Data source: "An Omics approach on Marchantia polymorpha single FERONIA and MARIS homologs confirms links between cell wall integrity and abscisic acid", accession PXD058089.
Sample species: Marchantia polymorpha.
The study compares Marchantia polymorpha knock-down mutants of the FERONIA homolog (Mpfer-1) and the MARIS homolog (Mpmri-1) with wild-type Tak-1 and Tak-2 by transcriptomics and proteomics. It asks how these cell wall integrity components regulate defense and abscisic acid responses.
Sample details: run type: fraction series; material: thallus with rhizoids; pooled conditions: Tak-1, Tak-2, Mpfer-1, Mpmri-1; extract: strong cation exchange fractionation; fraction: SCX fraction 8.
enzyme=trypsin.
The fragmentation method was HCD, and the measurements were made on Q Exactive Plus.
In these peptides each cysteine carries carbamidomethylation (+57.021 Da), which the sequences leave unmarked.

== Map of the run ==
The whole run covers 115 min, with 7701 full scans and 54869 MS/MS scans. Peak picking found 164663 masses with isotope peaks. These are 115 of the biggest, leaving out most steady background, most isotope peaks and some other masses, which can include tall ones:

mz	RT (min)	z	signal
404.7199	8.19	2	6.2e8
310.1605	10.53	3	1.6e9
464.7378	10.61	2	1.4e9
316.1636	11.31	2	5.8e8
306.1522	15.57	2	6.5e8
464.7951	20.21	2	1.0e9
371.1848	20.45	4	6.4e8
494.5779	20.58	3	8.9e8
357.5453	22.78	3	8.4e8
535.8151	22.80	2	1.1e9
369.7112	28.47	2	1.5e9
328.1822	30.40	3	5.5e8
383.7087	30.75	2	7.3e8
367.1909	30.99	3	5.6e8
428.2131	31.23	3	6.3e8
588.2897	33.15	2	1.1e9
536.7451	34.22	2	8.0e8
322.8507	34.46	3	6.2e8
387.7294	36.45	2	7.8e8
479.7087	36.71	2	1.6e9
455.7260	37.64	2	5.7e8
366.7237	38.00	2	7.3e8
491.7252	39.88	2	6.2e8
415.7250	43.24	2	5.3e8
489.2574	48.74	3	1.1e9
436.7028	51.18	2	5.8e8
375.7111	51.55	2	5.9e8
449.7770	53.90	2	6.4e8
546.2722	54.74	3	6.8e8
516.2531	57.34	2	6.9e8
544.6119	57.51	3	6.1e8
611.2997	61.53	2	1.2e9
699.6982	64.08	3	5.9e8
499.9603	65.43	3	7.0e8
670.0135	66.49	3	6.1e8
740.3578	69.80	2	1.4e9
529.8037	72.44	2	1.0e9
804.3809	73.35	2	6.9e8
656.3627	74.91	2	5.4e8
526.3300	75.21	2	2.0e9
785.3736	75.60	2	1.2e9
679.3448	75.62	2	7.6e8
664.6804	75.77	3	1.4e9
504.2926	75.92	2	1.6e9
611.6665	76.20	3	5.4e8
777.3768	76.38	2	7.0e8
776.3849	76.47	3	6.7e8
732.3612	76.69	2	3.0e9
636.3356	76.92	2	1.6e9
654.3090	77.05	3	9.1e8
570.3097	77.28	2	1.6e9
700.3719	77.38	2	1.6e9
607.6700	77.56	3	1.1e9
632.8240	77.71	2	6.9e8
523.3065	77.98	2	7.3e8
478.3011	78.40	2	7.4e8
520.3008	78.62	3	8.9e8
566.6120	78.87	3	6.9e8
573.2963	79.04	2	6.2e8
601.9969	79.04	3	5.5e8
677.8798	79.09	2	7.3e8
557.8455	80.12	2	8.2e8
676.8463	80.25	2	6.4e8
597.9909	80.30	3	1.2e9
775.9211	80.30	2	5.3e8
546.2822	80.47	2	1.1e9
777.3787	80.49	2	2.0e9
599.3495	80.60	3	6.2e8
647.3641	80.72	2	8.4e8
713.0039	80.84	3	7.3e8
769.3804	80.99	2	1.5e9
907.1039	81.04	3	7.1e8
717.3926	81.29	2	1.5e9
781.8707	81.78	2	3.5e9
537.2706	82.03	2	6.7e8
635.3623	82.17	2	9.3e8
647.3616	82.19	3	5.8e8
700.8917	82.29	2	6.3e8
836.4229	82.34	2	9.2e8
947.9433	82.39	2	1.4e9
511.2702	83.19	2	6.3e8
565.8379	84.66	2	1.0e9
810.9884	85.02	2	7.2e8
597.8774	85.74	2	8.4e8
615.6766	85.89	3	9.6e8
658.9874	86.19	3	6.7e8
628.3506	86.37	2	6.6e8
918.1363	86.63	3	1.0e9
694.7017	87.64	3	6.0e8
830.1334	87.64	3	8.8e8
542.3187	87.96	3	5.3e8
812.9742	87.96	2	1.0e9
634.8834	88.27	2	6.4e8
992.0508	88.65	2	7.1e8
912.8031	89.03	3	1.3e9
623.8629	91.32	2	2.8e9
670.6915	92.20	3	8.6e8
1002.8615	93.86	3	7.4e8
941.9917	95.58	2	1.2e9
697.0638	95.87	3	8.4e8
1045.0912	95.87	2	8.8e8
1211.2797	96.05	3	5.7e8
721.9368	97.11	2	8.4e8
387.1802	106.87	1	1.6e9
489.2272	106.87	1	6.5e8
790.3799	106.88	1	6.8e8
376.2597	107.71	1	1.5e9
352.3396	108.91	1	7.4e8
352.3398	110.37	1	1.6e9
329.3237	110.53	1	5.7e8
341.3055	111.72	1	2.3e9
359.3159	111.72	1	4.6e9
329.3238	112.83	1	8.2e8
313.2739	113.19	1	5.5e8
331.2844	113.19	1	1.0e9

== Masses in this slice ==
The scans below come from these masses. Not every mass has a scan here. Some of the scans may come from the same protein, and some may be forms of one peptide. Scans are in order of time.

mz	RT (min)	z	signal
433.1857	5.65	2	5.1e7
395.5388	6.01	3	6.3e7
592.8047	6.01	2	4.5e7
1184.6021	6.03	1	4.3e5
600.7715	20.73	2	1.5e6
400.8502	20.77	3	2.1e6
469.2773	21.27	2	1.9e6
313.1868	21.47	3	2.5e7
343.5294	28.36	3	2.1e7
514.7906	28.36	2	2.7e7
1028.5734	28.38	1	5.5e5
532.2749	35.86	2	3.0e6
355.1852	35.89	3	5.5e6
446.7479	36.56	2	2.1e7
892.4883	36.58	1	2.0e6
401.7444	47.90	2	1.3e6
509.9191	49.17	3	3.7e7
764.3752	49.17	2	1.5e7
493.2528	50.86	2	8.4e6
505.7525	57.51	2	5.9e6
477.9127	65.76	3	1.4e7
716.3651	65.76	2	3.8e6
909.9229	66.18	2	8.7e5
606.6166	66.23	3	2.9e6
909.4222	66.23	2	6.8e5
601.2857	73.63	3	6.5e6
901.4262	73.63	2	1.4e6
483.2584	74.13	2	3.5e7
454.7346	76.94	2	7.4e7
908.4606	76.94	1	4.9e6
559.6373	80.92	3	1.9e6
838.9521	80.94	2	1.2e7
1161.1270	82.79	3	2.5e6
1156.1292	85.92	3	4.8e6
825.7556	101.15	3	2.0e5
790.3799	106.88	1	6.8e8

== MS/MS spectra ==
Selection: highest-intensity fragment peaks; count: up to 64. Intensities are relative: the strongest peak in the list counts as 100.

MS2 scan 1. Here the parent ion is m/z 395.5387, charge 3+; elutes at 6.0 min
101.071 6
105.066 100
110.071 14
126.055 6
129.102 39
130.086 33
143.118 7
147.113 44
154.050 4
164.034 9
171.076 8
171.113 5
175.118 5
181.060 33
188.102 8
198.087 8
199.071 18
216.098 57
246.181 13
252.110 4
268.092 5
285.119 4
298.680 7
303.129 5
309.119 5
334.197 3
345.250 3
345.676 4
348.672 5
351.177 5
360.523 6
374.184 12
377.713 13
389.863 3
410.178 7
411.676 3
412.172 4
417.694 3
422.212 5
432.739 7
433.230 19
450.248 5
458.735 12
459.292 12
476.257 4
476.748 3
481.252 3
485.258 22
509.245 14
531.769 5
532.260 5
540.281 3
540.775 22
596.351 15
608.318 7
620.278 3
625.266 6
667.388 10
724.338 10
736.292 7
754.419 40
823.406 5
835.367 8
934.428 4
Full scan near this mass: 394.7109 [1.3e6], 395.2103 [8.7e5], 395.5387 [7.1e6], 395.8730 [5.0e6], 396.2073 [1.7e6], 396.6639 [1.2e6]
First choice: SQSQSAHNVVK (99%)
Source protein: Probable alanine--tRNA ligase, chloroplastic (AXG93_1864s1150, A0A176WPA5)
Explained peaks: Q immonium (101.071) | H immonium (110.071) | y1-18 (129.102) | y1-17 (130.086) | y1 (147.113) | a2 (188.102) | b2-18 (198.087) | b2-17 (199.071) | b2 (216.098) | y2 (246.181) | internal HN (252.110) | b3-18 (285.119) | y5^2+ (298.680) | b3 (303.129) | y6^2+ (334.197) | y3 (345.250) | internal HNV (351.177) | y7^2+ (377.713) | precursor-17^3+ (389.863) | internal SAHN (410.178) | b8-18^2+ (411.676) | b8-17^2+ (412.172) | internal AHNV (422.212) | y8-18^2+ (432.739) | y8-17^2+ (433.230) | internal HNVV (450.248) | y4 (459.292) | y9-18^2+ (476.257) | y9-17^2+ (476.748) | y9^2+ (485.258) | y10-18^2+ (540.281) | y10-17^2+ (540.775) | y5 (596.351) | y6 (667.388) | y7 (754.419)

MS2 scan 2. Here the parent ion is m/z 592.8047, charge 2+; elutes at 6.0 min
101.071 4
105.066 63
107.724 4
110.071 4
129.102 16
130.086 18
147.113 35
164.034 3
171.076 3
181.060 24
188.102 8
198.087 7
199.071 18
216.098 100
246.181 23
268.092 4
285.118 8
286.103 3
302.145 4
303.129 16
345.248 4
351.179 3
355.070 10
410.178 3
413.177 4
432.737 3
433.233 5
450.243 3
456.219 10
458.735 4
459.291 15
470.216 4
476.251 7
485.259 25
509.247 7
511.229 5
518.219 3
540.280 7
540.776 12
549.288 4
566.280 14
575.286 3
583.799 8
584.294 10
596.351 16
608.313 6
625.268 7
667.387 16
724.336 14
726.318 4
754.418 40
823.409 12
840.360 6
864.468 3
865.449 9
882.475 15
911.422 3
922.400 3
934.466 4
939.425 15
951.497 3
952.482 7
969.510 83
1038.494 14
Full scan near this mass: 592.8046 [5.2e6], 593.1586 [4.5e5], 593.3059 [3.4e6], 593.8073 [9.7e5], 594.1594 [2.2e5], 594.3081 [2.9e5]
Same neutral mass as scan 1, in a different charge state and at about the same time. Recurring here: that scan's y1, y2, y3, y4, y5, y6, y7 and y9^2+.
First choice: SQSQSAHNVVK (99%)
Source protein: Probable alanine--tRNA ligase, chloroplastic (AXG93_1864s1150, A0A176WPA5)
Explained peaks: Q immonium (101.071) | H immonium (110.071) | y1-18 (129.102) | y1-17 (130.086) | y1 (147.113) | a2 (188.102) | b2-18 (198.087) | b2-17 (199.071) | b2 (216.098) | y2 (246.181) | b3-18 (285.118) | b3-17 (286.103) | b3 (303.129) | y3 (345.248) | internal HNV (351.179) | internal SAHN (410.178) | b4-18 (413.177) | y8-18^2+ (432.737) | y8-17^2+ (433.233) | internal HNVV (450.243) | y4 (459.291) | b9^2+ (470.216) | y9-18^2+ (476.251) | y9^2+ (485.259) | b5 (518.219) | y10-18^2+ (540.280) | y10-17^2+ (540.776) | y10^2+ (549.288) | precursor-18^2+ (583.799) | precursor-17^2+ (584.294) | y5 (596.351) | y6 (667.387) | b7 (726.318) | y7 (754.418) | b8 (840.360) | y8-18 (864.468) | y8-17 (865.449) | y8 (882.475) | b9-17 (922.400) | b9 (939.425) | y9-18 (951.497) | y9-17 (952.482) | y9 (969.510) | b10 (1038.494)

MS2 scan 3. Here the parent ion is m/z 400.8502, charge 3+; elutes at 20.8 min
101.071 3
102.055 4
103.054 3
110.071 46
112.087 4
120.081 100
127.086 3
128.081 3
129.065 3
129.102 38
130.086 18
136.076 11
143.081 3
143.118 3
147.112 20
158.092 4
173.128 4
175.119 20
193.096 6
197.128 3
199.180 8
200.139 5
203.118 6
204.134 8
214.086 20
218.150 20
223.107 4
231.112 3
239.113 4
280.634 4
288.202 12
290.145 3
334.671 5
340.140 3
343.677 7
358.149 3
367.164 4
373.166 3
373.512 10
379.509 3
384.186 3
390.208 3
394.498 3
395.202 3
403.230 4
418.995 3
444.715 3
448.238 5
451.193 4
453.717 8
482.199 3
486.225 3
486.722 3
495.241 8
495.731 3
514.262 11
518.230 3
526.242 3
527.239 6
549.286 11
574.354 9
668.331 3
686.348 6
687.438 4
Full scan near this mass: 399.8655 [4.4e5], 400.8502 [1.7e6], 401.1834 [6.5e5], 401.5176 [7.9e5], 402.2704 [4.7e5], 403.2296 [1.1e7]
First choice: FM[Oxidation]GYHTTEAK (99%)
Source protein: Probable alanine--tRNA ligase, chloroplastic (AXG93_1864s1150, A0A176WPA5)
Explained peaks: E immonium (102.055) | H immonium (110.071) | F immonium (120.081) | y1-18 (129.102) | y1-17 (130.086) | Y immonium (136.076) | y1 (147.112) | y2-18 (200.139) | y2 (218.150) | b2-64 (231.112) | internal HT (239.113) | y6-18^2+ (334.671) | y6^2+ (343.677) | internal GYH (358.149) | y8-18^2+ (444.715) | y4 (448.238) | y8^2+ (453.717) | y9-18^2+ (518.230) | y9^2+ (527.239) | y5 (549.286) | y6-18 (668.331) | y6 (686.348)

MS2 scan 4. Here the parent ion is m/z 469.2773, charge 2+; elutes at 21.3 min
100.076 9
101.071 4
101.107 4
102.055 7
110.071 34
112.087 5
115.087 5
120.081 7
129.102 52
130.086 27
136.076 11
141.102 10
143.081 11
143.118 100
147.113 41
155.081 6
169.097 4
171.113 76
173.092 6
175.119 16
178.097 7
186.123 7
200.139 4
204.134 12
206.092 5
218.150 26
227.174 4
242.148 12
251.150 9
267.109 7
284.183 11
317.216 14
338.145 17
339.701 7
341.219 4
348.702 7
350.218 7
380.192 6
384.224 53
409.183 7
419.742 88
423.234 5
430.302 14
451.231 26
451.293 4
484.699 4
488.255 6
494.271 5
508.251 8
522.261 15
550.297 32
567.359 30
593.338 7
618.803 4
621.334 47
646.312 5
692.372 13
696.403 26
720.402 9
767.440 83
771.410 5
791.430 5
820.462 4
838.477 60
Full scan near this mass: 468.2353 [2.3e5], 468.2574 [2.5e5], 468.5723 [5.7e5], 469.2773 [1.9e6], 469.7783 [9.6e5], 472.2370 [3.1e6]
First choice: VAAEHLVAK (99%)
Source protein: Probable alanine--tRNA ligase, chloroplastic (AXG93_1864s1150, A0A176WPA5)
Explained peaks: K immonium (101.107) | E immonium (102.055) | H immonium (110.071) | internal AA-28 (115.087) | y1-18 (129.102) | y1-17 (130.086) | internal AA (143.081) | a2 (143.118) | y1 (147.113) | b2 (171.113) | y2-18 (200.139) | y2 (218.150) | b3 (242.148) | internal HL (251.150) | internal EH (267.109) | y5^2+ (284.183) | y3 (317.216) | internal AEH (338.145) | y6-18^2+ (339.701) | y6^2+ (348.702) | internal HLV (350.218) | internal EHL (380.192) | y7^2+ (384.224) | internal AAEH (409.183) | y8^2+ (419.742) | y4 (430.302) | internal AEHL (451.231) | b5 (508.251) | y5 (567.359) | a6 (593.338) | b6 (621.334) | y6 (696.403) | b7 (720.402) | y7 (767.440) | y8-18 (820.462) | y8 (838.477)

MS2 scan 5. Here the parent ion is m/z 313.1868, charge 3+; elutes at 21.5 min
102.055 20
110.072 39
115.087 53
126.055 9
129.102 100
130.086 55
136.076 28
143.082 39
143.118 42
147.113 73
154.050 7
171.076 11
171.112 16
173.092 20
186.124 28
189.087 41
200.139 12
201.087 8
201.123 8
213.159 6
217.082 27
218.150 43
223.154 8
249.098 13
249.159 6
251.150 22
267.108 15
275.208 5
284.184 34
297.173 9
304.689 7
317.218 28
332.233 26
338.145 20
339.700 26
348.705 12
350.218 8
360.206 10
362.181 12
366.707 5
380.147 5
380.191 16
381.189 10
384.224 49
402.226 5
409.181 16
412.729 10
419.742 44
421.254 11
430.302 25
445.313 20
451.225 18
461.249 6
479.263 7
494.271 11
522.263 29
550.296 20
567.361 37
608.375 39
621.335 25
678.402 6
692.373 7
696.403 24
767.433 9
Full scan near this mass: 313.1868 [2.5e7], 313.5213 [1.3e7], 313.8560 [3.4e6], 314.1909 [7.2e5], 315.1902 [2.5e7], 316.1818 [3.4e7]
Same neutral mass as scan 4, at another charge and at about the same time. The peaks in common include that scan's y4, y5, y5^2+, y6, y6^2+, y7, y7^2+ and y8^2+.
First choice: VAAEHLVAK (99%)
Source protein: Probable alanine--tRNA ligase, chloroplastic (AXG93_1864s1150, A0A176WPA5)
Explained peaks: E immonium (102.055) | H immonium (110.072) | internal AA-28 (115.087) | y1-18 (129.102) | y1-17 (130.086) | internal AA (143.082) | a2 (143.118) | y1 (147.113) | b2 (171.112) | internal AE-28 (173.092) | y2-18 (200.139) | internal AE (201.087) | y2-17 (201.123) | internal LV (213.159) | y2 (218.150) | internal HL-28 (223.154) | internal EH-18 (249.098) | internal HL (251.150) | internal EH (267.108) | y5^2+ (284.184) | y3 (317.218) | internal AEH (338.145) | y6-18^2+ (339.700) | y6^2+ (348.705) | internal HLV (350.218) | internal EHL-18 (362.181) | internal EHL (380.191) | y7^2+ (384.224) | internal AAEH (409.181) | y8^2+ (419.742) | internal HLVA (421.254) | y4 (430.302) | internal EHLV (479.263) | y5 (567.361) | b6 (621.335) | y6 (696.403) | y7 (767.433)

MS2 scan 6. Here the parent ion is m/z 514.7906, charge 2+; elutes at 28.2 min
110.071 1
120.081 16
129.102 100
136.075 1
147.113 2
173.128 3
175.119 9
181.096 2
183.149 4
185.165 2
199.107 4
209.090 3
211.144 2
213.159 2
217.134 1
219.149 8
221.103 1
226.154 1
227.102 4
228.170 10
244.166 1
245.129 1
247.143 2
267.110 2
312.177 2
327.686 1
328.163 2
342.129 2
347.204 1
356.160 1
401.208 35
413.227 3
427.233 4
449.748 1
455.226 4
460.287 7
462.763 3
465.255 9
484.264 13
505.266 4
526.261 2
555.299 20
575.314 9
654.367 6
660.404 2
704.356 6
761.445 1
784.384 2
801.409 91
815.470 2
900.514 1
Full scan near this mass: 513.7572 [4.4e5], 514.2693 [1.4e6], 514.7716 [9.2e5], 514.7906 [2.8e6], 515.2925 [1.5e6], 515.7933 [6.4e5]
First choice: VKPEDLATR (99%)
Source protein: Probable alanine--tRNA ligase, chloroplastic (AXG93_1864s1150, A0A176WPA5)
Explained peaks: y1 (175.119) | b2-17 (211.144) | internal KP (226.154) | b2 (228.170) | internal PED (342.129) | y3 (347.204) | y7^2+ (401.208) | y4 (460.287) | y8^2+ (465.255) | y5 (575.314) | y6 (704.356) | y7-17 (784.384) | y7 (801.409)
Further peaks fit a co-eluting peptide: EPFVAATHR, 2+, precursor 514.27. Ions: b2 (227.102) | y2 (312.177) | y3 (413.227) | y4 (484.264) | y5 (555.299) | y6 (654.367)

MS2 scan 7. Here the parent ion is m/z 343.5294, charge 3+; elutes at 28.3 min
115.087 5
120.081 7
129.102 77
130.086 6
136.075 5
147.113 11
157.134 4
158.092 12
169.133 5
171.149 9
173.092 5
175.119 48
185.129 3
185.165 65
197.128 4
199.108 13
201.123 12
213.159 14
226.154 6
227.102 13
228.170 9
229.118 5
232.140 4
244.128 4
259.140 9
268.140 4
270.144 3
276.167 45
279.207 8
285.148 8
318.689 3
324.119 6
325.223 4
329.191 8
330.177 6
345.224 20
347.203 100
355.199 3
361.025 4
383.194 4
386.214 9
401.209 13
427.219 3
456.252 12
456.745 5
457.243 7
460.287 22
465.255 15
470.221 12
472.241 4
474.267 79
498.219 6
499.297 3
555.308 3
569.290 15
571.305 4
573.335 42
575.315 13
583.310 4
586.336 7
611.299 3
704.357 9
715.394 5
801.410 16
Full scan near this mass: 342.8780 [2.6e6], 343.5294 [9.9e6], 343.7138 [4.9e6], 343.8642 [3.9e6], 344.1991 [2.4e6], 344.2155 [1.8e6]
Same neutral mass as scan 6, in a different charge state and at about the same time. Recurring here: that scan's y1, y3, y4, y5, y6, y7, y7^2+ and y8^2+.
First choice: VKPEDLATR (99%)
Source protein: Probable alanine--tRNA ligase, chloroplastic (AXG93_1864s1150, A0A176WPA5)
Explained peaks: internal LA-28 (157.134) | y1-17 (158.092) | internal AT (173.092) | y1 (175.119) | internal LA (185.129) | internal PE-28 (199.108) | internal DL-28 (201.123) | internal KP (226.154) | internal PE (227.102) | b2 (228.170) | internal DL (229.118) | y2-17 (259.140) | y2 (276.167) | b5^2+ (285.148) | b3 (325.223) | y3-18 (329.191) | y3-17 (330.177) | y3 (347.203) | internal KPE (355.199) | y7^2+ (401.209) | y8-18^2+ (456.252) | y8-17^2+ (456.745) | y4 (460.287) | y8^2+ (465.255) | internal KPED (470.221) | b5 (569.290) | y5 (575.315) | y6 (704.357) | y7 (801.410)

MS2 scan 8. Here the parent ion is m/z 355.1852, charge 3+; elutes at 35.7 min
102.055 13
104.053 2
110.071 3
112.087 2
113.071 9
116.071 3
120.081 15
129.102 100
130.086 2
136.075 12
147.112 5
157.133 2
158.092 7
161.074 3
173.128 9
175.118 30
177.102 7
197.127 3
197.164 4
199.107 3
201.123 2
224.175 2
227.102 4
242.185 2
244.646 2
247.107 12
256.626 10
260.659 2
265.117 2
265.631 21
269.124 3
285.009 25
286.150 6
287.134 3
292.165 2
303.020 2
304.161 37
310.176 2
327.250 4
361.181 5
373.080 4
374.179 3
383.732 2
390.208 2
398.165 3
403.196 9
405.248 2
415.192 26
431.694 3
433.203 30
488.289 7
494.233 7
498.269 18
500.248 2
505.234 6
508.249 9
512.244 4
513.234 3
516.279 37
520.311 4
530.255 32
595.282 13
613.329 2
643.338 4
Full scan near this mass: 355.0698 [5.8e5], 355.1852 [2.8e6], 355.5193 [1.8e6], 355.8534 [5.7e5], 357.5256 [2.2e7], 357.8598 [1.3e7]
First choice: EYKLPEER (99%)
Source protein: Probable alanine--tRNA ligase, chloroplastic (AXG93_1864s1150, A0A176WPA5)
Explained peaks: a1 (102.055) | R-17 immonium (112.087) | Y immonium (136.075) | y1-17 (158.092) | y1 (175.118) | internal PE-28 (199.107) | internal PE (227.102) | internal KL (242.185) | y4-18^2+ (256.626) | a2 (265.117) | y4^2+ (265.631) | y2-18 (286.150) | y2-17 (287.134) | internal YK (292.165) | y2 (304.161) | b3-18 (403.196) | internal YKL (405.248) | y3-18 (415.192) | y3 (433.203) | y4-18 (512.244) | y4-17 (513.234) | b4-18 (516.279) | y4 (530.255) | b5-18 (613.329) | y5 (643.338)

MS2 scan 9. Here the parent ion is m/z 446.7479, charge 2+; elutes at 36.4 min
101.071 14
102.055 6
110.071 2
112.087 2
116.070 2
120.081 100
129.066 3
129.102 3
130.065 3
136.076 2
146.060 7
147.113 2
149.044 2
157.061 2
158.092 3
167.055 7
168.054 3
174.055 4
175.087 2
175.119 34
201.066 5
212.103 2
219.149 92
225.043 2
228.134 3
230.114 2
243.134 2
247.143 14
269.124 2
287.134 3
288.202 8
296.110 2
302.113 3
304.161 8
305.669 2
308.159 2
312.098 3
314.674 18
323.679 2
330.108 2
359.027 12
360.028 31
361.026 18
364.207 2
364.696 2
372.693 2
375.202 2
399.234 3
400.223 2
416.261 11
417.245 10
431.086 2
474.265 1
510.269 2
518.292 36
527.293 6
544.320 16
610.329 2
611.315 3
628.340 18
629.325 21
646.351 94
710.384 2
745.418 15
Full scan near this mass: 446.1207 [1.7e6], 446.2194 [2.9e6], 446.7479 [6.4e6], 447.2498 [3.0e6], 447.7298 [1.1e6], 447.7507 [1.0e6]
First choice: FVQTLER (99%)
Source protein: Probable alanine--tRNA ligase, chloroplastic (AXG93_1864s1150, A0A176WPA5)
Explained peaks: Q immonium (101.071) | E immonium (102.055) | R-17 immonium (112.087) | F immonium (120.081) | y1-17 (158.092) | y1 (175.119) | internal QT-18 (212.103) | a2 (219.149) | internal VQ (228.134) | internal QT (230.114) | internal LE (243.134) | b2 (247.143) | y2-17 (287.134) | y2 (304.161) | y5-18^2+ (314.674) | y5^2+ (323.679) | y6-18^2+ (364.207) | y6-17^2+ (364.696) | b3 (375.202) | y3-18 (399.234) | y3 (417.245) | y4 (518.292) | y5-18 (628.340) | y5-17 (629.325) | y5 (646.351) | y6 (745.418)

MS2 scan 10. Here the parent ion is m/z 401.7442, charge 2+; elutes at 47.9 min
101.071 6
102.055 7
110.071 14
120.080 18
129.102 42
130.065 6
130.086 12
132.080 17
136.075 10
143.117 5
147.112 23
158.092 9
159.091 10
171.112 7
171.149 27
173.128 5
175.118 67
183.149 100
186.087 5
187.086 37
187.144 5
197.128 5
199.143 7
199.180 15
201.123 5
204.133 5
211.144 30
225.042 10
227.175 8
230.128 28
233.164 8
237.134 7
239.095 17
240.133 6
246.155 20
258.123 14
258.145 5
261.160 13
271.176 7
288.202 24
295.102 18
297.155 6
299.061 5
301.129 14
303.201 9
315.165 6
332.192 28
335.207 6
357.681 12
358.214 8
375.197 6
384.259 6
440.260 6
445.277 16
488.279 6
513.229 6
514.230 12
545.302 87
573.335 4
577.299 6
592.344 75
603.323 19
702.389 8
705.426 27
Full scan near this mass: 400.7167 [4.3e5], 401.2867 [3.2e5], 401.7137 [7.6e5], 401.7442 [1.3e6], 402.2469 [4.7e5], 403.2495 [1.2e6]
First choice: PIFLGQK (98%)
Source protein: Probable alanine--tRNA ligase, chloroplastic (AXG93_1864s1150, A0A176WPA5)
Explained peaks: Q immonium (101.071) | F immonium (120.080) | y1-18 (129.102) | y1-17 (130.086) | y1 (147.112) | a2 (183.149) | b2 (211.144) | y2-17 (258.145) | y3-17 (315.165) | y3 (332.192) | b3 (358.214) | y4 (445.277) | y5 (592.344) | y6 (705.426)

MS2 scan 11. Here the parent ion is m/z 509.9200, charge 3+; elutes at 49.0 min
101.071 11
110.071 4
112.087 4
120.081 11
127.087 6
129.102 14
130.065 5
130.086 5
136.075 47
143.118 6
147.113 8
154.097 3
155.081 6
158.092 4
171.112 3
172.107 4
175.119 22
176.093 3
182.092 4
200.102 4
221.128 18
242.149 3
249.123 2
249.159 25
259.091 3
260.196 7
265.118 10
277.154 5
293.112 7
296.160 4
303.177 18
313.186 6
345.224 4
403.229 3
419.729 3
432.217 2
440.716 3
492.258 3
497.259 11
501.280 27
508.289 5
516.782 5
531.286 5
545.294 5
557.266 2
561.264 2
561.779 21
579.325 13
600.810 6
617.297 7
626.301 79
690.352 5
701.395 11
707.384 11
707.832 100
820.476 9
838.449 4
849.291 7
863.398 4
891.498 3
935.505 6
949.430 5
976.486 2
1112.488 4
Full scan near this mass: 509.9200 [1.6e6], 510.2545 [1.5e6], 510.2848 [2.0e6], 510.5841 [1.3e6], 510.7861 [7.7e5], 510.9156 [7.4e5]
First choice: IYEELYREEQR (99%)
Source protein: Probable alanine--tRNA ligase, chloroplastic (AXG93_1864s1150, A0A176WPA5)
Explained peaks: Q immonium (101.071) | R-17 immonium (112.087) | Y immonium (136.075) | y1-17 (158.092) | y1 (175.119) | a2 (249.159) | internal EE (259.091) | internal YE-28 (265.118) | b2 (277.154) | internal YE (293.112) | y2 (303.177) | y3 (432.217) | y6^2+ (440.716) | y7^2+ (497.259) | y4 (561.264) | y8^2+ (561.779) | y9-18^2+ (617.297) | y9^2+ (626.301) | y10^2+ (707.832) | y6-17 (863.398) | y7-17 (976.486)

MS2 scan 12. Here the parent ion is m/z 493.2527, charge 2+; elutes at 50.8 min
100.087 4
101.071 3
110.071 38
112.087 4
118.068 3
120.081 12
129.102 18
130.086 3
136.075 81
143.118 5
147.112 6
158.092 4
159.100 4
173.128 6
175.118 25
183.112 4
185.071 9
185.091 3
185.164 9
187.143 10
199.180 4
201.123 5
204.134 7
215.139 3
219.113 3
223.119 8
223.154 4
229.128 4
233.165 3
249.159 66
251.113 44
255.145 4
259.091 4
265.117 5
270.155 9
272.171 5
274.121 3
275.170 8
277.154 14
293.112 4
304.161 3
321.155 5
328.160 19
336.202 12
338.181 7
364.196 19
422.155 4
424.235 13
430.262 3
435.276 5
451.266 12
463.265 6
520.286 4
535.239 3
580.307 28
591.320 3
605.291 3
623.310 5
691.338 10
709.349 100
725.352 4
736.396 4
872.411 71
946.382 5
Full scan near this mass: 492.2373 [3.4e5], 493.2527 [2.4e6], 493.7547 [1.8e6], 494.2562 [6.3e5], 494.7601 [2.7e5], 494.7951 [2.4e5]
First choice: IYEELYR (99%)
Source protein: Probable alanine--tRNA ligase, chloroplastic (AXG93_1864s1150, A0A176WPA5)
Explained peaks: R-17 immonium (112.087) | Y immonium (136.075) | y1-17 (158.092) | y1 (175.118) | a2 (249.159) | internal EE (259.091) | internal YE-28 (265.117) | b2 (277.154) | internal YE (293.112) | y2-17 (321.155) | y2 (338.181) | internal YEE (422.155) | y3 (451.266) | b4 (535.239) | y4 (580.307) | y5-18 (691.338) | y5 (709.349) | y6 (872.411)

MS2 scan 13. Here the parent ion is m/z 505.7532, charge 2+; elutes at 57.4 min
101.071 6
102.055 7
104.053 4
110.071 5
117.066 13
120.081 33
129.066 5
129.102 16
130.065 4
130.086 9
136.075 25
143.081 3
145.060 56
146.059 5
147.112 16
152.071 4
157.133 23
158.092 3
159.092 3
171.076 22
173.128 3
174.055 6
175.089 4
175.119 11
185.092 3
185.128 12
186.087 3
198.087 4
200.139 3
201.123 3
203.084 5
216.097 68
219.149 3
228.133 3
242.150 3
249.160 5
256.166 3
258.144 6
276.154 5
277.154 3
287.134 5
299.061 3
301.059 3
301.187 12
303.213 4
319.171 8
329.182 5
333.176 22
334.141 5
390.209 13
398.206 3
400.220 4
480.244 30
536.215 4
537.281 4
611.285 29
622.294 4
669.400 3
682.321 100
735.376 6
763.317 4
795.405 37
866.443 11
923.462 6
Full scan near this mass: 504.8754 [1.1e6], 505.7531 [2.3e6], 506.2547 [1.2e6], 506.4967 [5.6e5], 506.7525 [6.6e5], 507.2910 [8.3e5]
First choice: SGAIAMFGEK (99%)
Source protein: Probable alanine--tRNA ligase, chloroplastic (AXG93_1864s1150, A0A176WPA5)
Explained peaks: internal GA-28 (101.071) | E immonium (102.055) | M immonium (104.053) | a2 (117.066) | F immonium (120.081) | internal GA (129.066) | y1-18 (129.102) | y1-17 (130.086) | b2 (145.060) | y1 (147.112) | internal AI-28 (157.133) | internal AM-28 (175.089) | internal AI (185.128) | b3-18 (198.087) | internal AM (203.084) | b3 (216.097) | internal GAI (242.150) | internal AIA (256.166) | y2-18 (258.144) | y2 (276.154) | a4 (301.187) | b4 (329.182) | y3 (333.176) | internal FGE (334.141) | y7^2+ (398.206) | b5 (400.220) | y4 (480.244) | y5 (611.285) | y6 (682.321) | y7 (795.405) | y8 (866.443) | y9 (923.462)

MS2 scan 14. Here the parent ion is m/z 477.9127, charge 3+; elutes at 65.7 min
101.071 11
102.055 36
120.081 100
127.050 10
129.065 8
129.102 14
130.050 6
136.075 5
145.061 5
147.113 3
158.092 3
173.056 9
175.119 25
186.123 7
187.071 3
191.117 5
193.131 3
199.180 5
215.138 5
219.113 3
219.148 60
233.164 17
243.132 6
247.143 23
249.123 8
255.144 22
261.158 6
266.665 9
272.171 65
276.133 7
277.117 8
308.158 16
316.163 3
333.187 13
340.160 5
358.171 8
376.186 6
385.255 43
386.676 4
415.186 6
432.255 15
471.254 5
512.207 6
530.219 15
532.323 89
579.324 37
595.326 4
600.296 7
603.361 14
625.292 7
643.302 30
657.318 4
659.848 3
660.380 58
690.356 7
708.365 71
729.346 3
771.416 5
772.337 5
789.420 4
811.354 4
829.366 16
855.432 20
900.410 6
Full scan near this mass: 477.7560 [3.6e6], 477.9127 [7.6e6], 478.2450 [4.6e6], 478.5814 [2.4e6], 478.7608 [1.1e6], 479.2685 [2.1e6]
First choice: GDGKGDLEGAFLPR (99%)
Source protein: Probable alanine--tRNA ligase, chloroplastic (AXG93_1864s1150, A0A176WPA5)
Explained peaks: internal GA-28 (101.071) | E immonium (102.055) | F immonium (120.081) | internal GA (129.065) | a2 (145.061) | y1-17 (158.092) | b2 (173.056) | y1 (175.119) | internal GK (186.123) | internal EG (187.071) | internal AF-28 (191.117) | y3^2+ (193.131) | internal LE-28 (215.138) | internal AF (219.113) | internal FL-28 (233.164) | internal LE (243.132) | y2-17 (255.144) | internal FL (261.158) | y4^2+ (266.665) | y2 (272.171) | internal GAF (276.133) | b4-18 (340.160) | b4 (358.171) | y3 (385.255) | b8^2+ (386.676) | b6-18 (512.207) | b6 (530.219) | y4 (532.323) | y5 (603.361) | b7-18 (625.292) | b7 (643.302) | y6 (660.380) | y7-18 (771.416) | y7 (789.420) | b9-18 (811.354) | b9 (829.366) | b10 (900.410)

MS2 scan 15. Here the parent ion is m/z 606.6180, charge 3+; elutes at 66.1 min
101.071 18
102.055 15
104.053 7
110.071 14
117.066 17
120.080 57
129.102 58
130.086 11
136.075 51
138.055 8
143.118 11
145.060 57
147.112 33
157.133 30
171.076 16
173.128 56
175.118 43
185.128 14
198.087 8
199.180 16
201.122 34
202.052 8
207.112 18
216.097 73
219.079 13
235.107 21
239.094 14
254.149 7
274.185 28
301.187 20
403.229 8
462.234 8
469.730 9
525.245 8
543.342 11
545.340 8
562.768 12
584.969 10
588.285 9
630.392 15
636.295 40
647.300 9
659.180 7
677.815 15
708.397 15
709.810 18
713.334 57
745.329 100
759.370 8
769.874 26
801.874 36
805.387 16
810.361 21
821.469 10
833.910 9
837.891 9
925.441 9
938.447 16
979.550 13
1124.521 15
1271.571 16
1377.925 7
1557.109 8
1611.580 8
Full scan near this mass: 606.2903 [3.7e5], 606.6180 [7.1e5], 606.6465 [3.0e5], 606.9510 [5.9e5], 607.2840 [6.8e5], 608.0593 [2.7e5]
Compared with scan 13, the neutral mass is about 807.34 Da heavier. Shared peaks include that scan's b2 and b3. Shifted by that mass, divided by the ion's charge: scan 13's y7^2+ to 801.874 (y13^2+ here).
First choice: SGAIAM[Oxidation]FGEKYEDEVR (99%)
Source protein: Probable alanine--tRNA ligase, chloroplastic (AXG93_1864s1150, A0A176WPA5)
Explained peaks: E immonium (102.055) | M immonium (104.053) | a2 (117.066) | F immonium (120.080) | Y immonium (136.075) | b2 (145.060) | internal AI-28 (157.133) | y1 (175.118) | internal AI (185.128) | b3-18 (198.087) | b3 (216.097) | internal AM[Oxidation] (219.079) | y2 (274.185) | y3 (403.229) | internal FGEK (462.234) | y7^2+ (469.730) | y8-18^2+ (525.245) | y9^2+ (562.768) | y10^2+ (636.295) | y5 (647.300) | y11-64^2+ (677.815) | y11^2+ (709.810) | y12-64^2+ (713.334) | y12^2+ (745.329) | y13-64^2+ (769.874) | y13^2+ (801.874) | y6 (810.361) | y7 (938.447) | y9 (1124.521) | y10 (1271.571)

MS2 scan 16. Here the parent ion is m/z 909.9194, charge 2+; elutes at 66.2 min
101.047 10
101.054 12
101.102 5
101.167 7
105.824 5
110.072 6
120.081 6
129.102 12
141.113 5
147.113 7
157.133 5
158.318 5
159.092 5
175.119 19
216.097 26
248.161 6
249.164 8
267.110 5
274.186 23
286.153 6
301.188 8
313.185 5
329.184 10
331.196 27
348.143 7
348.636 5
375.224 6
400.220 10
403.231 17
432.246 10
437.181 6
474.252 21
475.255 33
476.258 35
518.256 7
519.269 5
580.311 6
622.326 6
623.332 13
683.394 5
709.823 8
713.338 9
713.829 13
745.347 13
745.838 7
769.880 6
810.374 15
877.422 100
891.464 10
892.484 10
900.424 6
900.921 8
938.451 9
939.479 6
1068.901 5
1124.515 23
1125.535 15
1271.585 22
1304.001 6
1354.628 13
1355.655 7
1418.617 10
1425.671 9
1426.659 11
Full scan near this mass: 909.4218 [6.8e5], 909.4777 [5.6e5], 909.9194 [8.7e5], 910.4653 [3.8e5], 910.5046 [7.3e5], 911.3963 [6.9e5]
First choice: SGAIAM[Oxidation]FGEKYEDEVR picked at isotope +1 (90%)
Source protein: Probable alanine--tRNA ligase, chloroplastic (AXG93_1864s1150, A0A176WPA5)
Explained peaks: F immonium (120.081) | y1 (175.119) | b3 (216.097) | y2 (274.186) | a4 (301.188) | internal GAIA (313.185) | b4 (329.184) | b5 (400.220) | y3 (403.231) | y4 (518.256) | y11^2+ (709.823) | y12-64^2+ (713.338) | y12^2+ (745.347) | y6 (810.374) | precursor-64^2+ (877.422) | precursor-18^2+ (900.424) | precursor-17^2+ (900.921) | y7 (938.451) | y9 (1124.515) | y10 (1271.585) | y11-64 (1354.628) | y11 (1418.617) | y12-64 (1425.671)

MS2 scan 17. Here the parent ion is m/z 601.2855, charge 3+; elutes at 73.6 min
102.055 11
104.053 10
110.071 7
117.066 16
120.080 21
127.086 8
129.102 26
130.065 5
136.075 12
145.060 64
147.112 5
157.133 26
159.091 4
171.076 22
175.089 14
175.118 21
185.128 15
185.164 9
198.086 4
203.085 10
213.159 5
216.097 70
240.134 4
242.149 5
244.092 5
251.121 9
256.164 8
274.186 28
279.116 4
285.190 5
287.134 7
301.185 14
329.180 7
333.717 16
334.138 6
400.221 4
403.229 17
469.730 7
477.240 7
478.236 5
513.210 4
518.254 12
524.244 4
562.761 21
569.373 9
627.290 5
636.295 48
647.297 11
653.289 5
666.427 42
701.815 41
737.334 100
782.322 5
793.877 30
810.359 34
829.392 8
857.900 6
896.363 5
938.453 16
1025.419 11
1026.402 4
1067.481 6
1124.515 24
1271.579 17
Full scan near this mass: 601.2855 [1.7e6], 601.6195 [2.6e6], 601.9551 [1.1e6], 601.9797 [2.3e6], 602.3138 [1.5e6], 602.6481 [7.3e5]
Against scan 15, this peptide measures about 16.00 Da lighter. Shared peaks include scan 15's y5, y6, y7, y7^2+, y9, y9^2+, y10 and y10^2+. Shifted by that mass, divided by the ion's charge: scan 15's y11^2+ to 701.815, y12^2+ to 737.334, y13^2+ to 793.877.
First choice: SGAIAMFGEKYEDEVR (99%)
Source protein: Probable alanine--tRNA ligase, chloroplastic (AXG93_1864s1150, A0A176WPA5)
Explained peaks: E immonium (102.055) | M immonium (104.053) | a2 (117.066) | F immonium (120.080) | Y immonium (136.075) | b2 (145.060) | internal AI-28 (157.133) | internal AM-28 (175.089) | y1 (175.118) | internal AI (185.128) | b3-18 (198.086) | internal AM (203.085) | b3 (216.097) | internal GAI (242.149) | y4-17^2+ (251.121) | internal AIA (256.164) | y2 (274.186) | internal MF (279.116) | a4 (301.185) | b4 (329.180) | internal FGE (334.138) | b5 (400.221) | y3 (403.229) | y7^2+ (469.730) | y4 (518.254) | y9^2+ (562.761) | y10-18^2+ (627.290) | y10^2+ (636.295) | y5 (647.297) | y11^2+ (701.815) | y12^2+ (737.334) | y13^2+ (793.877) | y6 (810.359) | y14^2+ (829.392) | y15^2+ (857.900) | y7 (938.453) | y9 (1124.515) | y10 (1271.579)

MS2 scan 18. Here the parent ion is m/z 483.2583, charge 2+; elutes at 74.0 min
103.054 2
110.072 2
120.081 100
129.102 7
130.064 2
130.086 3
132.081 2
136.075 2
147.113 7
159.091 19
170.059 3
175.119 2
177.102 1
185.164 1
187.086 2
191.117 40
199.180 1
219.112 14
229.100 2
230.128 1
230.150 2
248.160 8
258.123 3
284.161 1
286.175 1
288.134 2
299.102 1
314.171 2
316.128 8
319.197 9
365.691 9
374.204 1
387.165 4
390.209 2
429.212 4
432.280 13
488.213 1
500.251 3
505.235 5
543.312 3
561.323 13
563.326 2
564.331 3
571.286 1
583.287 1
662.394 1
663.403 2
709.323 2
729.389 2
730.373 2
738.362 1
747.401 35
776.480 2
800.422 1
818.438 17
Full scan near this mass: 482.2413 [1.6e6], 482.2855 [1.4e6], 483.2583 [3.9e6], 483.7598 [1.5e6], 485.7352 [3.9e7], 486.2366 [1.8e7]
First choice: FAWELATK (99%)
Source protein: Probable alanine--tRNA ligase, chloroplastic (AXG93_1864s1150, A0A176WPA5)
Explained peaks: F immonium (120.081) | y1-18 (129.102) | y1-17 (130.086) | y1 (147.113) | W immonium (159.091) | a2 (191.117) | b2 (219.112) | internal AW-28 (230.128) | y2-18 (230.150) | y2 (248.160) | internal AW (258.123) | internal LAT (286.175) | internal WE-28 (288.134) | internal ELA (314.171) | internal WE (316.128) | y3 (319.197) | y6-17^2+ (365.691) | y6^2+ (374.204) | internal AWE (387.165) | internal WEL (429.212) | y4 (432.280) | internal AWEL (500.251) | y5-18 (543.312) | y5 (561.323) | y6-18 (729.389) | y6-17 (730.373) | y6 (747.401) | y7-18 (800.422) | y7 (818.438)

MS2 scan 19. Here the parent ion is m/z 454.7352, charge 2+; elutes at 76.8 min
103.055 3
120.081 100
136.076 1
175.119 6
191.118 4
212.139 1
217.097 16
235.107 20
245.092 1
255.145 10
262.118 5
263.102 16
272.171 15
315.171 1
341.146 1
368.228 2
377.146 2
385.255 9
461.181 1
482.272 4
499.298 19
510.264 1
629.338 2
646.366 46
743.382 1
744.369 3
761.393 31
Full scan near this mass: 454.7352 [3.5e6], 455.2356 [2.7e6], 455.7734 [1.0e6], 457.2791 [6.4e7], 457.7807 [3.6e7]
First choice: FDFNLPR (99%)
Source protein: Probable alanine--tRNA ligase, chloroplastic (AXG93_1864s1150, A0A176WPA5)
Explained peaks: F immonium (120.081) | y1 (175.119) | a2 (235.107) | b2-18 (245.092) | y2-17 (255.145) | internal FN (262.118) | b2 (263.102) | y2 (272.171) | y5-17^2+ (315.171) | y3-17 (368.228) | internal DFN (377.146) | y3 (385.255) | y4-17 (482.272) | y4 (499.298) | y5-17 (629.338) | y5 (646.366) | y6-18 (743.382) | y6-17 (744.369) | y6 (761.393)

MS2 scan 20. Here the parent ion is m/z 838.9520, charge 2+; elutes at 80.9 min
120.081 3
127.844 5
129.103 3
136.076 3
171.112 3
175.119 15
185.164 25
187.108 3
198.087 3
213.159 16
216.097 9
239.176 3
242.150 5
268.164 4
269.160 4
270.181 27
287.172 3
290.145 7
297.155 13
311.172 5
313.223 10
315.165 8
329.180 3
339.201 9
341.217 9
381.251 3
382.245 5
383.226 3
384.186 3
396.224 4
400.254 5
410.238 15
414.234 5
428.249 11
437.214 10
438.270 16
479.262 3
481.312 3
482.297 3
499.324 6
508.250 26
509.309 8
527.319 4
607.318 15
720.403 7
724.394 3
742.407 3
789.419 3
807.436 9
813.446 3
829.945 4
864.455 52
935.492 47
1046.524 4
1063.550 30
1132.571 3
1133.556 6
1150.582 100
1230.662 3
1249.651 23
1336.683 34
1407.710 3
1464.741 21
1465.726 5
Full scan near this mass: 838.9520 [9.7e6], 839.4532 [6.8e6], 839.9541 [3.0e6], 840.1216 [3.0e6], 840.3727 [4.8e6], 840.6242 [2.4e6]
First choice: VLGASVSQAGSLVAFDR (99%)
Source protein: Probable alanine--tRNA ligase, chloroplastic (AXG93_1864s1150, A0A176WPA5)
Explained peaks: F immonium (120.081) | internal LG (171.112) | y1 (175.119) | a2 (185.164) | internal SV (187.108) | internal SQ-18 (198.087) | b2 (213.159) | internal SQ (216.097) | internal LGA (242.150) | b3 (270.181) | y2 (290.145) | internal VSQ-18 (297.155) | a4 (313.223) | internal VSQ (315.165) | internal LGAS (329.180) | b4 (341.217) | a5 (400.254) | b5-18 (410.238) | b5 (428.249) | y3 (437.214) | a6 (499.324) | y4 (508.250) | b6-18 (509.309) | b6 (527.319) | y5 (607.318) | y6 (720.403) | b8-18 (724.394) | b8 (742.407) | y16^2+ (789.419) | y7 (807.436) | b9 (813.446) | precursor-18^2+ (829.945) | y8 (864.455) | y9 (935.492) | y10-17 (1046.524) | y10 (1063.550) | y11-18 (1132.571) | y11-17 (1133.556) | y11 (1150.582) | y12 (1249.651) | y13 (1336.683) | y14 (1407.710) | y15 (1464.741)

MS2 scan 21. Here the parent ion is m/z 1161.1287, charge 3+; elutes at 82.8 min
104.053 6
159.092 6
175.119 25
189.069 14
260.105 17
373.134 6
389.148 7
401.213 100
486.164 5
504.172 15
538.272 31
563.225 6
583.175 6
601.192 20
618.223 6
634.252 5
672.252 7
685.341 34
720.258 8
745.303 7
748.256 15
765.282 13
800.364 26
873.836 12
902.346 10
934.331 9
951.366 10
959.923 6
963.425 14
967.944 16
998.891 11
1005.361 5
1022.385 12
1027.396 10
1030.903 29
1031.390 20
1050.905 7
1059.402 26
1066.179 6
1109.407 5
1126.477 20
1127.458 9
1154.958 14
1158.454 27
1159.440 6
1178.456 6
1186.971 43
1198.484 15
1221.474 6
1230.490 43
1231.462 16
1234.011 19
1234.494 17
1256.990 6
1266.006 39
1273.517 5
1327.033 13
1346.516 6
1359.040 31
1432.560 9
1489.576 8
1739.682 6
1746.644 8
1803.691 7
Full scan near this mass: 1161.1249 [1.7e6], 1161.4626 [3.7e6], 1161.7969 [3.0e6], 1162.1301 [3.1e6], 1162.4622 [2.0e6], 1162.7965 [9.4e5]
First choice: MGAEDNFWASGPTGPCGPCSEM[Oxidation]YYDFHPER (99%)
Source protein: Probable alanine--tRNA ligase, chloroplastic (AXG93_1864s1150, A0A176WPA5)
Explained peaks: M immonium (104.053) | W immonium (159.092) | y1 (175.119) | b2 (189.069) | b3 (260.105) | internal GAED (373.134) | b4 (389.148) | y3 (401.213) | b5-18 (486.164) | b5 (504.172) | y4 (538.272) | internal DNFW (563.225) | b6-17 (601.192) | b6 (618.223) | y5 (685.341) | y11^2+ (745.303) | b7-17 (748.256) | b7 (765.282) | y6 (800.364) | y13^2+ (873.836) | y14^2+ (902.346) | b8-17 (934.331) | b8 (951.366) | y7 (963.425) | y16-64^2+ (998.891) | b9-17 (1005.361) | b9 (1022.385) | y16^2+ (1030.903) | y17-17^2+ (1050.905) | y17^2+ (1059.402) | y8 (1126.477) | y19^2+ (1158.454) | y20-17^2+ (1178.456) | y20^2+ (1186.971) | y21-64^2+ (1198.484) | y21-18^2+ (1221.474) | y21^2+ (1230.490) | y22-18^2+ (1256.990) | y22^2+ (1266.006) | y9 (1273.517) | y23-64^2+ (1327.033) | y23^2+ (1359.040) | y24^2+ (1432.560) | y11 (1489.576) | y14 (1803.691)

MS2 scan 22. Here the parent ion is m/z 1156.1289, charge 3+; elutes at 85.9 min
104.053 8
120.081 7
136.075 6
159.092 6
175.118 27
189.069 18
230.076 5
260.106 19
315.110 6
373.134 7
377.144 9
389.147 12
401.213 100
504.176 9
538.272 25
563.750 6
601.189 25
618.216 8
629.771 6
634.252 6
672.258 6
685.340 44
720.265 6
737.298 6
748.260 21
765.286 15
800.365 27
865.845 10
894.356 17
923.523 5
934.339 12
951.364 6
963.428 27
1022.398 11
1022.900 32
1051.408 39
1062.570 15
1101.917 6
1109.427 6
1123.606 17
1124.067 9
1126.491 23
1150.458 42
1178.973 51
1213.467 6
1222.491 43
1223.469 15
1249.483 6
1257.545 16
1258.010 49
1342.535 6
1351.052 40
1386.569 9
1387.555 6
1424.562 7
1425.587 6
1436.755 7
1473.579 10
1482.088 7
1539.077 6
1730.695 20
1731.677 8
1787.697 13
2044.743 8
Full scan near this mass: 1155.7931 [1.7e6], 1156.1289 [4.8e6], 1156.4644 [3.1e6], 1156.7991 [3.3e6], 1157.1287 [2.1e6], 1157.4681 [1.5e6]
First choice: MGAEDNFWASGPTGPCGPCSEMYYDFHPER picked at isotope +1 (99%)
Source protein: Probable alanine--tRNA ligase, chloroplastic (AXG93_1864s1150, A0A176WPA5)
Explained peaks: M immonium (104.053) | F immonium (120.081) | Y immonium (136.075) | W immonium (159.092) | y1 (175.118) | b2 (189.069) | internal DN (230.076) | b3 (260.106) | internal GPC (315.110) | internal GAED (373.134) | internal DNF (377.144) | b4 (389.147) | y3 (401.213) | b5 (504.176) | y4 (538.272) | y8^2+ (563.750) | b6-17 (601.189) | b6 (618.216) | y5 (685.340) | y11^2+ (737.298) | b7-17 (748.260) | b7 (765.286) | y6 (800.365) | y13^2+ (865.845) | y14^2+ (894.356) | b8-17 (934.339) | b8 (951.364) | y7 (963.428) | b9 (1022.398) | y16^2+ (1022.900) | y17^2+ (1051.408) | b10 (1109.427) | y8 (1126.491) | y19^2+ (1150.458) | y20^2+ (1178.973) | y21-18^2+ (1213.467) | y21^2+ (1222.491) | y22-17^2+ (1249.483) | y9 (1257.545) | y22^2+ (1258.010) | y23-17^2+ (1342.535) | y23^2+ (1351.052) | y10 (1386.569) | y24^2+ (1424.562) | y13 (1730.695) | y14 (1787.697)

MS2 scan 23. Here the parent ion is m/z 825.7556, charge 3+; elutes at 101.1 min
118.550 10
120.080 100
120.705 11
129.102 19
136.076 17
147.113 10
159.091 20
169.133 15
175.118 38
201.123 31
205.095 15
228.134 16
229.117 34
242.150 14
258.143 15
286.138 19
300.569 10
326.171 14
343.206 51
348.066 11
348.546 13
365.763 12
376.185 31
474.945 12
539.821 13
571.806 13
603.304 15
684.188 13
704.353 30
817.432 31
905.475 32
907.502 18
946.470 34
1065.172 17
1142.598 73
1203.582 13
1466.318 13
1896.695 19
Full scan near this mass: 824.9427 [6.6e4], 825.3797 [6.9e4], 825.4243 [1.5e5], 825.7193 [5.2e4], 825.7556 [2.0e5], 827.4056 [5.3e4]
First choice: DIFLLYDTFGFPVEITEEVAR picked at isotope +1 (90%)
Source protein: Probable alanine--tRNA ligase, chloroplastic (AXG93_1864s1150, A0A176WPA5)
Explained peaks: F immonium (120.080) | Y immonium (136.076) | y1 (175.118) | a2 (201.123) | internal FG (205.095) | b2 (229.117) | internal PVE (326.171) | b3 (376.185) | y10^2+ (571.806) | y5 (603.304) | y6 (704.353) | y7 (817.432) | y8 (946.470) | y10 (1142.598)

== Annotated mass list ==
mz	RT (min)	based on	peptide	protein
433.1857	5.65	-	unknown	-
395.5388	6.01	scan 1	SQSQSAHNVVK	Probable alanine--tRNA ligase, chloroplastic (A0A176WPA5)
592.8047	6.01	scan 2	SQSQSAHNVVK	Probable alanine--tRNA ligase, chloroplastic (A0A176WPA5)
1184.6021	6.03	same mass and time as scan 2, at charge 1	SQSQSAHNVVK	Probable alanine--tRNA ligase, chloroplastic (A0A176WPA5)
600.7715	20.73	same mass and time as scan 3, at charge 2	FM[Oxidation]GYHTTEAK	Probable alanine--tRNA ligase, chloroplastic (A0A176WPA5)
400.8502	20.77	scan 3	FM[Oxidation]GYHTTEAK	Probable alanine--tRNA ligase, chloroplastic (A0A176WPA5)
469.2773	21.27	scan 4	VAAEHLVAK	Probable alanine--tRNA ligase, chloroplastic (A0A176WPA5)
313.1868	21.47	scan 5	VAAEHLVAK	Probable alanine--tRNA ligase, chloroplastic (A0A176WPA5)
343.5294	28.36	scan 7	VKPEDLATR	Probable alanine--tRNA ligase, chloroplastic (A0A176WPA5)
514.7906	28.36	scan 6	VKPEDLATR	Probable alanine--tRNA ligase, chloroplastic (A0A176WPA5)
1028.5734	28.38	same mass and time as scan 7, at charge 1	VKPEDLATR	Probable alanine--tRNA ligase, chloroplastic (A0A176WPA5)
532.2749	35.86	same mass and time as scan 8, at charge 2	EYKLPEER	Probable alanine--tRNA ligase, chloroplastic (A0A176WPA5)
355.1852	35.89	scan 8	EYKLPEER	Probable alanine--tRNA ligase, chloroplastic (A0A176WPA5)
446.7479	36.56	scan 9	FVQTLER	Probable alanine--tRNA ligase, chloroplastic (A0A176WPA5)
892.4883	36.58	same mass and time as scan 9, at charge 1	FVQTLER	Probable alanine--tRNA ligase, chloroplastic (A0A176WPA5)
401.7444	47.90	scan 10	PIFLGQK	Probable alanine--tRNA ligase, chloroplastic (A0A176WPA5)
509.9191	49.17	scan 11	IYEELYREEQR	Probable alanine--tRNA ligase, chloroplastic (A0A176WPA5)
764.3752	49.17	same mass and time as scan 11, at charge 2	IYEELYREEQR	Probable alanine--tRNA ligase, chloroplastic (A0A176WPA5)
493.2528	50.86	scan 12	IYEELYR	Probable alanine--tRNA ligase, chloroplastic (A0A176WPA5)
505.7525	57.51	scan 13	SGAIAMFGEK	Probable alanine--tRNA ligase, chloroplastic (A0A176WPA5)
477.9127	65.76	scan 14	GDGKGDLEGAFLPR	Probable alanine--tRNA ligase, chloroplastic (A0A176WPA5)
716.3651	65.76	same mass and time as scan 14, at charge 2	GDGKGDLEGAFLPR	Probable alanine--tRNA ligase, chloroplastic (A0A176WPA5)
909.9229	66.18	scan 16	SGAIAM[Oxidation]FGEKYEDEVR picked at isotope +1	Probable alanine--tRNA ligase, chloroplastic (A0A176WPA5)
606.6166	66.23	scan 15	SGAIAM[Oxidation]FGEKYEDEVR	Probable alanine--tRNA ligase, chloroplastic (A0A176WPA5)
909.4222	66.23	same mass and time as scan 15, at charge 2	SGAIAM[Oxidation]FGEKYEDEVR	Probable alanine--tRNA ligase, chloroplastic (A0A176WPA5)
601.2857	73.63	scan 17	SGAIAMFGEKYEDEVR	Probable alanine--tRNA ligase, chloroplastic (A0A176WPA5)
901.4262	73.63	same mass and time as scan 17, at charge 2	SGAIAMFGEKYEDEVR	Probable alanine--tRNA ligase, chloroplastic (A0A176WPA5)
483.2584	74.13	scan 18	FAWELATK	Probable alanine--tRNA ligase, chloroplastic (A0A176WPA5)
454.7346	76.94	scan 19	FDFNLPR	Probable alanine--tRNA ligase, chloroplastic (A0A176WPA5)
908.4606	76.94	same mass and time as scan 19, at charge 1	FDFNLPR	Probable alanine--tRNA ligase, chloroplastic (A0A176WPA5)
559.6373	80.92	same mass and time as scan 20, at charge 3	VLGASVSQAGSLVAFDR	Probable alanine--tRNA ligase, chloroplastic (A0A176WPA5)
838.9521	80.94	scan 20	VLGASVSQAGSLVAFDR	Probable alanine--tRNA ligase, chloroplastic (A0A176WPA5)
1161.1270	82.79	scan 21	MGAEDNFWASGPTGPCGPCSEM[Oxidation]YYDFHPER	Probable alanine--tRNA ligase, chloroplastic (A0A176WPA5)
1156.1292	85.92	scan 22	MGAEDNFWASGPTGPCGPCSEMYYDFHPER picked at isotope +1	Probable alanine--tRNA ligase, chloroplastic (A0A176WPA5)
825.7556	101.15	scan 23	DIFLLYDTFGFPVEITEEVAR picked at isotope +1	Probable alanine--tRNA ligase, chloroplastic (A0A176WPA5)
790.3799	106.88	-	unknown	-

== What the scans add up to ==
- Scans 1, 2, 3, 4, 5, 6, 7, 8, 9, 10, 11, 12, 13, 14, 15, 16, 17, 18, 19, 20, 21, 22 and 23: 17 peptides of Probable alanine--tRNA ligase, chloroplastic (AXG93_1864s1150, A0A176WPA5). These scans cover residues 131-137, 188-203, 233-262, 400-413, 436-453, 483-503, 523-533, 552-561, 677-693, 696-702, 739-754, 823-831 and 890-898 of its 984 residues.